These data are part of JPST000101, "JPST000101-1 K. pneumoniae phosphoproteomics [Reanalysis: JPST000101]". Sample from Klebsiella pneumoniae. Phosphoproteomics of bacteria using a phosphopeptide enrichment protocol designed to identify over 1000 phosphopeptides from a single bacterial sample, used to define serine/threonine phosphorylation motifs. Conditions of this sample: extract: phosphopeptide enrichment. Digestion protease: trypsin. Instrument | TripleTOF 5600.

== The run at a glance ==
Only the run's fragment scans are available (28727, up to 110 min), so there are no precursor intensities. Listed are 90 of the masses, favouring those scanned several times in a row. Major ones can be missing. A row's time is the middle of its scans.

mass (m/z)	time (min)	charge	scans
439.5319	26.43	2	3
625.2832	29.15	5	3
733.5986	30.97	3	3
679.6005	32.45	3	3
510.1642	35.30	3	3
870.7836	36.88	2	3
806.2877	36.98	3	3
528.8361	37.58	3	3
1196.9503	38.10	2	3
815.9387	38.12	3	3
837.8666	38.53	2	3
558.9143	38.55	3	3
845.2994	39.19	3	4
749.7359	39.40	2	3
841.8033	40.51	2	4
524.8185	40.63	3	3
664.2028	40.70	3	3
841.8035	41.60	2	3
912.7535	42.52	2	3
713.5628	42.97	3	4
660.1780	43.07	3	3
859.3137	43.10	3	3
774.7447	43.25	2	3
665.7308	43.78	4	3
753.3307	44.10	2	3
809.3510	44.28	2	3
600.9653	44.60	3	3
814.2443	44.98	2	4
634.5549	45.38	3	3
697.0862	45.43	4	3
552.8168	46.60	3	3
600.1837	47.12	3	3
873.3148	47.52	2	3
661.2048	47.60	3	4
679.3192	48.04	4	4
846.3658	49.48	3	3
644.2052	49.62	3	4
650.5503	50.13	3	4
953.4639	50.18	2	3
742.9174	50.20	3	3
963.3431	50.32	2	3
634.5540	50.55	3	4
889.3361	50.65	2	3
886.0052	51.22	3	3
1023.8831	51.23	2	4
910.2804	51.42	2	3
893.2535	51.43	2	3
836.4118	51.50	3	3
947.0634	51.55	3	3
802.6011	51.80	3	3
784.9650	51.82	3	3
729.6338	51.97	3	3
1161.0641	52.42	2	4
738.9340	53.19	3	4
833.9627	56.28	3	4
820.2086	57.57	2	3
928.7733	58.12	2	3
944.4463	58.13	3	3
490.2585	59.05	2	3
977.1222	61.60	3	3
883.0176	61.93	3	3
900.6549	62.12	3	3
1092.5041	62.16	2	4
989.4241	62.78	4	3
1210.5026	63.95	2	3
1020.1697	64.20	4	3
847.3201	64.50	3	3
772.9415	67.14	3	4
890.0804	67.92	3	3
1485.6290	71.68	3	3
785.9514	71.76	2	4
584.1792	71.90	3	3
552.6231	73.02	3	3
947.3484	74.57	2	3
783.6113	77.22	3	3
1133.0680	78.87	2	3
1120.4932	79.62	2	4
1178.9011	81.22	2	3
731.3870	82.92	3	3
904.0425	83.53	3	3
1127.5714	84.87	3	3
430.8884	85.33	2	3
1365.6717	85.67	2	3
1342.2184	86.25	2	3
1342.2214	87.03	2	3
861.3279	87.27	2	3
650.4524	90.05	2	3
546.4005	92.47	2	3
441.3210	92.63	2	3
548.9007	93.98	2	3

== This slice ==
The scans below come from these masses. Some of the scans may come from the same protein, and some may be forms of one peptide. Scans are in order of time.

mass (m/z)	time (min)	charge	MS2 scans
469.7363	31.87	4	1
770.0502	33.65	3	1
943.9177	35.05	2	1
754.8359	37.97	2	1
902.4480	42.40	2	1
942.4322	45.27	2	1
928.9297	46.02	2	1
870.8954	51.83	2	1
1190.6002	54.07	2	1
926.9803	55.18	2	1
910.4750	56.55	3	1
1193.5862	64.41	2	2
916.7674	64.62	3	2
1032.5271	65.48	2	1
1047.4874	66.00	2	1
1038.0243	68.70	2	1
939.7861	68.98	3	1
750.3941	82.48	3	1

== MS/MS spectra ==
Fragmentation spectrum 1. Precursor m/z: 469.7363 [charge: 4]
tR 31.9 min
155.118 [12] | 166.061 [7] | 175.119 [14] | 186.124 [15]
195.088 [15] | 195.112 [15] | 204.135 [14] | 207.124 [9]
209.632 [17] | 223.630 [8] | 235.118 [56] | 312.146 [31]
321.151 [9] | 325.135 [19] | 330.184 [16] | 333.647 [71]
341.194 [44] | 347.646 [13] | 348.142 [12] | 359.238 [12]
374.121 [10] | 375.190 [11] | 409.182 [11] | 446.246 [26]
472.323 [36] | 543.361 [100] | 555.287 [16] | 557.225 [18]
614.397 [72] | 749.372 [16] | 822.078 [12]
Assignments:
| m/z | ion |
|---|---|
| 204.135 | y2 |
| 341.194 | y3 |
| 555.287 | y5 |
| 749.372 | y7 |
| 375.190 | y7²⁺ |
| 186.124 | y2-H2O |
| 446.246 | b4-H3PO4 |
| 223.630 | b4-H3PO4²⁺ |
| 330.184 | b6-H3PO4²⁺ |
| 409.182 | int. GHVD |
Top hit: T(+79.97)KPHVNVGTIGHVDHGK
How sure: probable, 85%
Other contenders: n/a

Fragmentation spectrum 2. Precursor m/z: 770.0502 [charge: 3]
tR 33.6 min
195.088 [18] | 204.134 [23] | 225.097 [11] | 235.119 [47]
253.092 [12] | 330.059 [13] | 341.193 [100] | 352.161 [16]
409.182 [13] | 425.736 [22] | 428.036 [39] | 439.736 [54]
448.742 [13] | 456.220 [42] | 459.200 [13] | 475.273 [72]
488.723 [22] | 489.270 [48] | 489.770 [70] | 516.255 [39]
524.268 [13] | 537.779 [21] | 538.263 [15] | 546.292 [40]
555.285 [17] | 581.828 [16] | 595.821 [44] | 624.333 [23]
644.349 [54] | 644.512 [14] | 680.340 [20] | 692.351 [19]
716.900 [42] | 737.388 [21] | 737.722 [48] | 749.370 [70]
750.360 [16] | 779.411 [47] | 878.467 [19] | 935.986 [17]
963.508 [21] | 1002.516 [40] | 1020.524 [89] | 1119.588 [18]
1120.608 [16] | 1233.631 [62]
Relative to scan 1, this peptide measures about 432.21 Da heavier. Recurring here: scan 1's y2, y3, y5 and y7.
Assignments:
| m/z | ion |
|---|---|
| 204.134 | y2 |
| 341.193 | y3 |
| 456.220 | y4 |
| 555.285 | y5 |
| 692.351 | y6 |
| 749.370 | y7 |
| 963.508 | y9 |
| 1020.524 | y10 |
| 1119.588 | y11 |
| 1233.631 | y12 |
| 488.723 | b7²⁺ |
| 538.263 | b8²⁺ |
| 1002.516 | y10-H2O |
| 516.255 | b4-H3PO4 |
| 644.349 | b5-H3PO4 |
| 878.467 | b7-H3PO4 |
| 439.736 | b7-H3PO4²⁺ |
| 489.270 | b8-H3PO4²⁺ |
| 546.292 | b9-H3PO4²⁺ |
| 595.821 | b10-H3PO4²⁺ |
| 624.333 | b11-H3PO4²⁺ |
| 737.388 | p-H3PO4³⁺ |
| 195.088 | int. GH |
| 225.097 | int. DH-CO |
| 235.119 | int. PH |
| 253.092 | int. DH |
| 352.161 | int. HVD |
| 409.182 | int. GHVD |
| 737.722 | p-H3PO4³⁺ 13C |
Top hit: FERT(+79.97)KPHVNVGTIGHVDHGK
How sure: confident, 99%
Other contenders: n/a

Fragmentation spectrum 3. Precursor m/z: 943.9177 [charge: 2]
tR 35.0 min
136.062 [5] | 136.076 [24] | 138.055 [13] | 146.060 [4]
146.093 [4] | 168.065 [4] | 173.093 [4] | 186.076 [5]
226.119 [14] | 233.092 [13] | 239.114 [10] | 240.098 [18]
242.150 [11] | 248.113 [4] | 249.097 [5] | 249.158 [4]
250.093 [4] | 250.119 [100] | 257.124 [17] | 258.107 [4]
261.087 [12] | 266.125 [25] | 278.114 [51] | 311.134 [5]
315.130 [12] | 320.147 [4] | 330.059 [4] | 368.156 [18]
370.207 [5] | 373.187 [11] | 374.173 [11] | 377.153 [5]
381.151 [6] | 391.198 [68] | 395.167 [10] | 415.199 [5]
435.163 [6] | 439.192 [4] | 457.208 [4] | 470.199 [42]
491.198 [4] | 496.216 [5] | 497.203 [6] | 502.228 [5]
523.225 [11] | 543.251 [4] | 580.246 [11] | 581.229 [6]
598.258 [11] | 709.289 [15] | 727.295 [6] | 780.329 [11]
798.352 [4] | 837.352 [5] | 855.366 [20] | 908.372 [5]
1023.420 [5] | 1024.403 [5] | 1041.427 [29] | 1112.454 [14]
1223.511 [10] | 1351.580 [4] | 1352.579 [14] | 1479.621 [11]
Assignments:
| m/z | ion |
|---|---|
| 470.199 | y4 |
| 598.258 | y5 |
| 727.295 | y6 |
| 798.352 | y7 |
| 855.366 | y8 |
| 1041.427 | y10 |
| 1112.454 | y11 |
| 278.114 | b2 |
| 391.198 | b3 |
| 315.130 | y3-H2O |
| 580.246 | y5-H2O |
| 581.229 | y5-NH3 |
| 709.289 | y6-H2O |
| 780.329 | y7-H2O |
| 837.352 | y8-H2O |
| 1023.420 | y10-H2O |
| 1024.403 | y10-NH3 |
| 1223.511 | y12-NH3 |
| 1479.621 | y14-NH3 |
| 261.087 | b2-NH3 |
| 373.187 | b3-H2O |
| 374.173 | b3-NH3 |
| 502.228 | b4-NH3 |
| 250.119 | a2 |
| 240.098 | int. EQ-H2O |
| 242.150 | int. LQ |
| 257.124 | int. QQ |
| 258.107 | int. EQ |
| 266.125 | int. QH |
| 370.207 | int. LQQ |
| 381.151 | int. HQD |
| 395.167 | int. EQH |
| 523.225 | int. EQHQ |
| 136.076 | imm Y |
Top hit: NYLQQQAGEGAEQHQDA
How sure: confident, 99%
Other contenders: n/a

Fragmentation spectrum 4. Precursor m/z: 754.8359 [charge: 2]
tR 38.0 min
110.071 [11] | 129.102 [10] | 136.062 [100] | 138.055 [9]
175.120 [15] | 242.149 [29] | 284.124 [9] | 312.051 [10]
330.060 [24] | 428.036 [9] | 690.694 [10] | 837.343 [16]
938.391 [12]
Assignments:
| m/z | ion |
|---|---|
| 175.120 | y1 |
| 837.343 | y7 |
| 938.391 | y8 |
| 242.149 | b3 |
Top hit: GALAEETGDNDNFR
How sure: probable, 90%
Other contenders: n/a

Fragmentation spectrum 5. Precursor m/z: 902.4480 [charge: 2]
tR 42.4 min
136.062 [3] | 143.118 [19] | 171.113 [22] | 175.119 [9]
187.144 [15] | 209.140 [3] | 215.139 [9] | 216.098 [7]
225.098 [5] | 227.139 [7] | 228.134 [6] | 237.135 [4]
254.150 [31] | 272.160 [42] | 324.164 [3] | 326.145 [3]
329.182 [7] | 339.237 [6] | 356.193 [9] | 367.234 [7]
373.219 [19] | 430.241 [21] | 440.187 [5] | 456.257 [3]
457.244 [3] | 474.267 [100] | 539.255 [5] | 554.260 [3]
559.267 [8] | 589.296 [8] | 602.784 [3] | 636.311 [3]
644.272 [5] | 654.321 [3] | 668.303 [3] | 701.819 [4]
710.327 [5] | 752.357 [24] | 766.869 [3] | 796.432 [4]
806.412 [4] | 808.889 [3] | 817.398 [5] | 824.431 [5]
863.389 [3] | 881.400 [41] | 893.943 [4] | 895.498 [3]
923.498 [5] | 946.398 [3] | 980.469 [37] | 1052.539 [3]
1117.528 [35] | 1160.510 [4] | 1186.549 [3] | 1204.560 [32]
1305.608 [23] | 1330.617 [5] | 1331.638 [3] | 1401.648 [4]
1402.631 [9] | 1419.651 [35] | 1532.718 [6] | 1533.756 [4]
Assignments:
| m/z | ion |
|---|---|
| 175.119 | y1 |
| 373.219 | y3 |
| 474.267 | y4 |
| 589.296 | y5 |
| 752.357 | y6 |
| 881.400 | y7 |
| 980.469 | y8 |
| 1117.528 | y9 |
| 559.267 | y9²⁺ |
| 1204.560 | y10 |
| 602.784 | y10²⁺ |
| 1305.608 | y11 |
| 1419.651 | y12 |
| 710.327 | y12²⁺ |
| 766.869 | y13²⁺ |
| 817.398 | y14²⁺ |
| 171.113 | b2 |
| 272.160 | b3 |
| 824.431 | b8 |
| 923.498 | b9 |
| 1052.539 | b10 |
| 1330.617 | b12 |
| 356.193 | y3-NH3 |
| 456.257 | y4-H2O |
| 457.244 | y4-NH3 |
| 863.389 | y7-H2O |
| 1186.549 | y10-H2O |
| 1401.648 | y12-H2O |
| 1402.631 | y12-NH3 |
| 701.819 | y12-NH3²⁺ |
| 808.889 | y14-NH3²⁺ |
| 254.150 | b3-H2O |
| 367.234 | b4-H2O |
| 806.412 | b8-H2O |
| 143.118 | a2 |
| 796.432 | a8 |
| 895.498 | a9 |
| 893.943 | p-NH3²⁺ |
| 187.144 | int. IT-CO |
| 209.140 | int. HV-CO |
| 215.139 | int. IT |
| 216.098 | int. NT |
| 225.098 | int. SH |
| 228.134 | int. IN |
| 237.135 | int. HV |
| 324.164 | int. SHV |
| 326.145 | int. TSH |
| 329.182 | int. TIN |
| 440.187 | int. NTSH |
Top hit: GITINTSHVEYDTPTR
How sure: confident, 99%
Other contenders: n/a

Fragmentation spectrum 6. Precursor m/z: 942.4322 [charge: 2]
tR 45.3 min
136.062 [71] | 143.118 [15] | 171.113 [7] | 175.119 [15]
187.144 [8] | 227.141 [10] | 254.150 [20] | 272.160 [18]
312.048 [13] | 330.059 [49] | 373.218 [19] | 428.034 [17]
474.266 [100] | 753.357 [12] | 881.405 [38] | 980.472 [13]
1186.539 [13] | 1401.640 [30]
Against scan 5, this peptide measures about 79.97 Da heavier. Recurring here: that scan's b2, b3, y1, y3, y4, y7 and y8.
Assignments:
| m/z | ion |
|---|---|
| 175.119 | y1 |
| 373.218 | y3 |
| 474.266 | y4 |
| 881.405 | y7 |
| 980.472 | y8 |
| 171.113 | b2 |
| 272.160 | b3 |
| 1186.539 | y10-H3PO4 |
| 1401.640 | y12-H3PO4 |
| 254.150 | b3-H2O |
| 143.118 | a2 |
Top hit: GITINTS(+79.97)HVEYDTPTR
How sure: likely, 80%
Other contenders: GITINT(+79.97)SHVEYDTPTR - unlikely, 15%
These differ only in where the modification sits.

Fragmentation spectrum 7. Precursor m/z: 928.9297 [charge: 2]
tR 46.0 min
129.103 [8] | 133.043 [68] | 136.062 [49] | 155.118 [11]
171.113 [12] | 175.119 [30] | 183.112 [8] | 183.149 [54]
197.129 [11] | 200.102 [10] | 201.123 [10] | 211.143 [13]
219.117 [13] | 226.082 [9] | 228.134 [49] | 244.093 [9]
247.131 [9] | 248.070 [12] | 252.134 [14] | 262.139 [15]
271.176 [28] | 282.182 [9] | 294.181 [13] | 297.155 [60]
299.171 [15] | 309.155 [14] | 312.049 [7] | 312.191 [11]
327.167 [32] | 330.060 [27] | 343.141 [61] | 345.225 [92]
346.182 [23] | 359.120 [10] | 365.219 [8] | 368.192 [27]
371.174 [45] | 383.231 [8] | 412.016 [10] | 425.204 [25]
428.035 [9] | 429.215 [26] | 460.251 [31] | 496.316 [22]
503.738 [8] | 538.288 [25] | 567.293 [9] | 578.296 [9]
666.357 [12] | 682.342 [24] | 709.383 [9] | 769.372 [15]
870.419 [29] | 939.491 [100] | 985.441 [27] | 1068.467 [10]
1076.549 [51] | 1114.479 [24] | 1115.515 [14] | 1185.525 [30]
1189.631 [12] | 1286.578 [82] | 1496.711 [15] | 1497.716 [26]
Assignments:
| m/z | ion |
|---|---|
| 262.139 | y2 |
| 425.204 | y3 |
| 538.288 | y4 |
| 682.342 | y6 |
| 769.372 | y7 |
| 870.419 | y8 |
| 985.441 | y9 |
| 1114.479 | y10 |
| 1185.525 | y11 |
| 1286.578 | y12 |
| 1496.711 | y14 |
| 201.123 | b2 |
| 129.103 | y1-H2O |
| 183.112 | b2-H2O |
| 343.141 | b3-H2O |
| 294.181 | int. PIT-H2O |
| 312.191 | int. PIT |
| 371.174 | int. C(+57.02)PI |
| 383.231 | int. PITA |
| 133.043 | imm C(cam) |
| 1497.716 | y14 13C |
Top hit: LSC(+57.02)PITAEDTSGSLYDK
How sure: confident, 99%
Other contenders: n/a

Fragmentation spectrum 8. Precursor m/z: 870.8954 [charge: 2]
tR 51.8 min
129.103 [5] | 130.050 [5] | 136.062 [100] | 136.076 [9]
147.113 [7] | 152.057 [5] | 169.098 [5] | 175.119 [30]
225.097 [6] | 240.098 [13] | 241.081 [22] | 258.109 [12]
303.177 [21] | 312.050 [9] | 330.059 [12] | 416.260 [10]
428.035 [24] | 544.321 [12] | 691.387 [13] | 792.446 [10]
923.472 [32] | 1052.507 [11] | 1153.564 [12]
Assignments:
| m/z | ion |
|---|---|
| 175.119 | y1 |
| 303.177 | y2 |
| 416.260 | y3 |
| 544.321 | y4 |
| 691.387 | y5 |
| 792.446 | y6 |
| 923.472 | y7 |
| 1052.507 | y8 |
| 1153.564 | y9 |
| 130.050 | b1 |
| 241.081 | b2-H2O |
| 240.098 | int. EQ-H2O |
| 258.109 | int. EQ |
Top hit: (+42.01)-SEQNSTEMTFQIQR
How sure: confident, 98%
Other contenders: n/a

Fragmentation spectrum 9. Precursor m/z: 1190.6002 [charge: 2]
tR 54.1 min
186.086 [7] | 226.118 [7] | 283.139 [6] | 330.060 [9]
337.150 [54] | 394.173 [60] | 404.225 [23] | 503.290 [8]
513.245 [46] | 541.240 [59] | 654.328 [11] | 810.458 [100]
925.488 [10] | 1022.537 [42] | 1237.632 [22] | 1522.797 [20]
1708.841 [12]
Assignments:
| m/z | ion |
|---|---|
| 404.225 | y4 |
| 503.290 | y5 |
| 810.458 | y8 |
| 925.488 | y9 |
| 1022.537 | y10 |
| 1237.632 | y12 |
| 1522.797 | y15 |
| 1708.841 | y17 |
| 337.150 | b3-H2O |
| 394.173 | b4-H2O |
| 541.240 | b5-H2O |
| 654.328 | b6-H2O |
| 186.086 | int. QG |
| 226.118 | int. PQ |
| 283.139 | int. PQG |
Top hit: EPQGFIADATINTPN(+0.98)GHLVASAR
How sure: probable, 90%
Other contenders: n/a

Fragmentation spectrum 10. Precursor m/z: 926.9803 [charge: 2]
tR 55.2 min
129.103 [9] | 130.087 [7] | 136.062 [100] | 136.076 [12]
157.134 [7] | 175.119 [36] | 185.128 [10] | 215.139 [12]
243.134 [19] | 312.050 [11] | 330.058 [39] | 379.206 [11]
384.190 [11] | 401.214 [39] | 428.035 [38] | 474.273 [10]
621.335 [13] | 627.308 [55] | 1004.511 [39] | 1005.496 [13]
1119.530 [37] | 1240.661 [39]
Assignments:
| m/z | ion |
|---|---|
| 175.119 | y1 |
| 401.214 | y3 |
| 627.308 | y5 |
| 1004.511 | y8 |
| 1119.530 | y9 |
| 243.134 | b2 |
| 621.335 | b6 |
| 384.190 | y3-NH3 |
| 215.139 | a2 |
| 157.134 | int. LA-CO |
| 185.128 | int. LA |
| 379.206 | int. LAGH |
| 136.076 | imm Y |
Top hit: IELAGHLDTYIPEPER
How sure: probable, 90%
Other contenders: n/a

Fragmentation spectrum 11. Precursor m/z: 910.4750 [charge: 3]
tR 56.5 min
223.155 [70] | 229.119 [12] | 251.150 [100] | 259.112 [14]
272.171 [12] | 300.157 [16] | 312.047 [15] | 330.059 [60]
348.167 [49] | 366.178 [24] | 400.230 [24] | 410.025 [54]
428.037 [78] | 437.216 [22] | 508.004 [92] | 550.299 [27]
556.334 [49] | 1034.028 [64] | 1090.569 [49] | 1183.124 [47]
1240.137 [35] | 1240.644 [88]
Assignments:
| m/z | ion |
|---|---|
| 400.230 | y4 |
| 556.334 | y5 |
| 1034.028 | y19²⁺ |
| 1090.569 | y20²⁺ |
| 1240.137 | y23²⁺ |
| 251.150 | b2 |
| 366.178 | b3 |
| 437.216 | b4 |
| 550.299 | b5 |
| 348.167 | b3-H2O |
| 1240.644 | b23-H2O²⁺ |
| 223.155 | a2 |
| 229.119 | int. LD |
| 300.157 | int. LDA |
Top hit: HLDALLSSEHQVVGVFTQPDRPAGR
How sure: probable, 90%
Other contenders: n/a

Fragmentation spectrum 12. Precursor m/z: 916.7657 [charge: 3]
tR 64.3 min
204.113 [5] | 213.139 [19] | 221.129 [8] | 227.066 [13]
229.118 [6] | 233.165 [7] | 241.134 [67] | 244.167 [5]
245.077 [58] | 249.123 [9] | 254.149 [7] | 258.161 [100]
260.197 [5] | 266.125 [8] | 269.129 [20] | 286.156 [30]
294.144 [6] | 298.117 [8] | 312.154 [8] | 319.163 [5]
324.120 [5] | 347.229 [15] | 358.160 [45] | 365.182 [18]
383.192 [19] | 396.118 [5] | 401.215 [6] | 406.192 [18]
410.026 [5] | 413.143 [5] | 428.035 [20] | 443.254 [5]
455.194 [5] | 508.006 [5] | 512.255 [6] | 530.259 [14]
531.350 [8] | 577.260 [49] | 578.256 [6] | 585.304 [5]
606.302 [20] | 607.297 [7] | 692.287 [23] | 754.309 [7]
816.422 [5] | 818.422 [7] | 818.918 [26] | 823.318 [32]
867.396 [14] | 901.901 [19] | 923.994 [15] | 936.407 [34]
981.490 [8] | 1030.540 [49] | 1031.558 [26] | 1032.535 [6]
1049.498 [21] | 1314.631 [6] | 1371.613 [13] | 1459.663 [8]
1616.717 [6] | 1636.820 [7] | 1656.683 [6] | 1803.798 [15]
Assignments:
| m/z | ion |
|---|---|
| 319.163 | y3 |
| 406.192 | y4 |
| 577.260 | y6 |
| 692.287 | y7 |
| 823.318 | y8 |
| 936.407 | y9 |
| 1049.498 | y10 |
| 1314.631 | y12 |
| 1371.613 | y13 |
| 1616.717 | y16 |
| 901.901 | y18²⁺ |
| 286.156 | b2 |
| 585.304 | b5 |
| 258.161 | a2 |
Top hit: WVEGLTFIGESASGHQILMDGNSGDK
How sure: confident, 99%
Other contenders: n/a

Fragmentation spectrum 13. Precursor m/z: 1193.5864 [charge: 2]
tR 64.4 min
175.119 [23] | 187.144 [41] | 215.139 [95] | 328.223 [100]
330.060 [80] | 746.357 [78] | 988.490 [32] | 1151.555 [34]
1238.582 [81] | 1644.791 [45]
Assignments:
| m/z | ion |
|---|---|
| 175.119 | y1 |
| 746.357 | y7 |
| 988.490 | y9 |
| 1151.555 | y10 |
| 1238.582 | y11 |
| 215.139 | b2 |
| 328.223 | b3 |
| 187.144 | a2 |
Top hit: TILVADEGSYVSYIEGC(+57.02)SAPVR
How sure: probable, 90%
Other contenders: n/a

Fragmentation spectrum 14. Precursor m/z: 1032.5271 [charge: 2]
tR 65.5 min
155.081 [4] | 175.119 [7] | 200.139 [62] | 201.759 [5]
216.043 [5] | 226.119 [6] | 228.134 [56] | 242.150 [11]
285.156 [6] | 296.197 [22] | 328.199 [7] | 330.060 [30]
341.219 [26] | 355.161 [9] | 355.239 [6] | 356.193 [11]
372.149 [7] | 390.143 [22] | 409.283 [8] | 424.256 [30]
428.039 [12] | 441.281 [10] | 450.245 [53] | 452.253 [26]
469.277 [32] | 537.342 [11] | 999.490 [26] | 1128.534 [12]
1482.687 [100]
Assignments:
| m/z | ion |
|---|---|
| 175.119 | y1 |
| 450.245 | y3 |
| 999.490 | y8 |
| 1128.534 | y9 |
| 1482.687 | y13 |
| 228.134 | b2 |
| 341.219 | b3 |
| 469.277 | b5 |
| 452.253 | b5-NH3 |
| 200.139 | a2 |
| 441.281 | a5 |
| 155.081 | int. PG |
| 226.119 | int. PGA |
| 242.150 | int. IAG |
| 355.161 | int. PGAE |
Top hit: NIIAGLPGAEEGYTLDQFR
How sure: probable, 90%
Other contenders: n/a

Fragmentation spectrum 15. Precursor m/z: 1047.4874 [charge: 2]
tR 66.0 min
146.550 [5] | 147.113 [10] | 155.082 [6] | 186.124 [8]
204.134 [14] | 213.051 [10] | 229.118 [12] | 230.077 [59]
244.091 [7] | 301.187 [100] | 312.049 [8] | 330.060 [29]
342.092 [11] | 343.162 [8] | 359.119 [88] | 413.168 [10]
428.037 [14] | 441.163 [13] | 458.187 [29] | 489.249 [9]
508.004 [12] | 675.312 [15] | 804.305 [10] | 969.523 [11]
Assignments:
| m/z | ion |
|---|---|
| 147.113 | y1 |
| 204.134 | y2 |
| 301.187 | y3 |
| 489.249 | y5 |
| 675.312 | y7 |
| 230.077 | b2 |
| 359.119 | b3 |
| 458.187 | b4 |
| 186.124 | y2-H2O |
| 213.051 | b2-NH3 |
| 342.092 | b3-NH3 |
| 441.163 | b4-NH3 |
| 155.082 | int. PG |
| 229.118 | int. EV |
| 244.091 | int. NE |
| 343.162 | int. NEV |
Top hit: DNEVLGTMIGNFQGEGMPGK
How sure: probable, 90%
Other contenders: n/a

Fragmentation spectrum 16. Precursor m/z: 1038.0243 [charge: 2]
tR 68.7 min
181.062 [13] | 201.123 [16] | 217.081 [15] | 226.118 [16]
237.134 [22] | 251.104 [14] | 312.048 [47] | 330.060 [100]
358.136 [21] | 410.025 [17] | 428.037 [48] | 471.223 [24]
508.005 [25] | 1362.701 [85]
Assignments:
| m/z | ion |
|---|---|
| 1362.701 | y12 |
| 358.136 | b3 |
| 471.223 | b4 |
Top hit: NDQLLEPMFFGQPVNVAR
How sure: possible, 60%
Other contenders: n/a

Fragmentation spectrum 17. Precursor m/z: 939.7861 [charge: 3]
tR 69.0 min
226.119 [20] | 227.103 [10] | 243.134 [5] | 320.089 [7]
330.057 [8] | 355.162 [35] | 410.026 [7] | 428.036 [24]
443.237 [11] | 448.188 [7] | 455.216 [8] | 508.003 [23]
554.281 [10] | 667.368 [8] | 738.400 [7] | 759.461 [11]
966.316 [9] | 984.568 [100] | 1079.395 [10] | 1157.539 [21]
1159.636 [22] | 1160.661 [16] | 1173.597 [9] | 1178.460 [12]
Assignments:
| m/z | ion |
|---|---|
| 759.461 | y7 |
| 984.568 | y9 |
| 966.316 | b7 |
| 1079.395 | b8 |
| 1178.460 | b9 |
| 355.162 | int. PEQ |
Top hit: EC(+57.02)SHYC(+57.02)ELVSTPEQIPQVLAVAMR
How sure: possible, 60%
Other contenders: n/a

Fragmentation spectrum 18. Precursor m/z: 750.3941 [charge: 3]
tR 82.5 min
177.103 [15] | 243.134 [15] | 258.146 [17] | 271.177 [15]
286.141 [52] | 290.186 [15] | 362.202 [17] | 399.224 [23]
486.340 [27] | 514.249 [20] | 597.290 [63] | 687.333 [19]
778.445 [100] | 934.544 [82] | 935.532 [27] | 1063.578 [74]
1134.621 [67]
Assignments:
| m/z | ion |
|---|---|
| 486.340 | y4 |
| 778.445 | y6 |
| 934.544 | y8 |
| 1063.578 | y9 |
| 1134.621 | y10 |
| 286.141 | b2 |
| 399.224 | b3 |
| 514.249 | b4 |
| 271.177 | y2-NH3 |
| 597.290 | b5-H2O |
| 258.146 | a2 |
Top hit: (+57.02)-LDLDTASTQLAEGVYEVVLR
How sure: possible, 40%
Other contenders: n/a

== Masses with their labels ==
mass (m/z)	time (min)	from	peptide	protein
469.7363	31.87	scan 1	T(+79.97)KPHVNVGTIGHVDHGK	tufA
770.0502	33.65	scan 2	FERT(+79.97)KPHVNVGTIGHVDHGK	tufA
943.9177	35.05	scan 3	NYLQQQAGEGAEQHQDA	secB
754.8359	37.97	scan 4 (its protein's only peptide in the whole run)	GALAEETGDNDNFR	ureC (rests on one peptide)
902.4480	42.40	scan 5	GITINTSHVEYDTPTR	tufA
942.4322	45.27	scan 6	GITINTS(+79.97)HVEYDTPTR (site uncertain)	tufA
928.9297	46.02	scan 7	LSC(+57.02)PITAEDTSGSLYDK	fmt
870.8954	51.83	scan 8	(+42.01)-SEQNSTEMTFQIQR	secB
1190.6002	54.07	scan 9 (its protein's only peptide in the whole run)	EPQGFIADATINTPN(+0.98)GHLVASAR	yfiA (rests on one peptide)
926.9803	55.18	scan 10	IELAGHLDTYIPEPER	tufA
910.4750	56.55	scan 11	HLDALLSSEHQVVGVFTQPDRPAGR	fmt
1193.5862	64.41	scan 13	TILVADEGSYVSYIEGC(+57.02)SAPVR	sufB
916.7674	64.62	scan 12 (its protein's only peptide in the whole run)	WVEGLTFIGESASGHQILMDGNSGDK	yhfA (rests on one peptide)
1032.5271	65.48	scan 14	NIIAGLPGAEEGYTLDQFR	Mannonate dehydratase (A0A2L1BWB9)
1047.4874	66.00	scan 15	DNEVLGTMIGNFQGEGMPGK	uxaC
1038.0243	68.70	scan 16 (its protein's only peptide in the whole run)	NDQLLEPMFFGQPVNVAR (uncertain)	Ribonucleoside-diphosphate reductase 1 subunit beta (A0A483N075), if the peptide is right (rests on one peptide)
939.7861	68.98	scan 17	EC(+57.02)SHYC(+57.02)ELVSTPEQIPQVLAVAMR (uncertain)	poxB, if the peptide is right
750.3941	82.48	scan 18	(+57.02)-LDLDTASTQLAEGVYEVVLR (only a guess)	secB, if the peptide is right

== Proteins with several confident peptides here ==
- Scans 1, 2, 5, 6 and 10: 4 peptides of Elongation factor Tu (tufA, A6TEX7). These scans cover residues 6-25, 60-75 and 190-205 of its 394 residues.
- Scans 3 and 8: 2 peptides of Protein-export protein SecB (secB, A6TFK4). These scans cover residues 2-15 and 139-155 of its 155 residues. Scan 18 may belong here too.
- Scans 7 and 11: 2 peptides of Methionyl-tRNA formyltransferase (fmt, A6TEU1). These scans cover residues 19-43 and 155-171 of its 315 residues.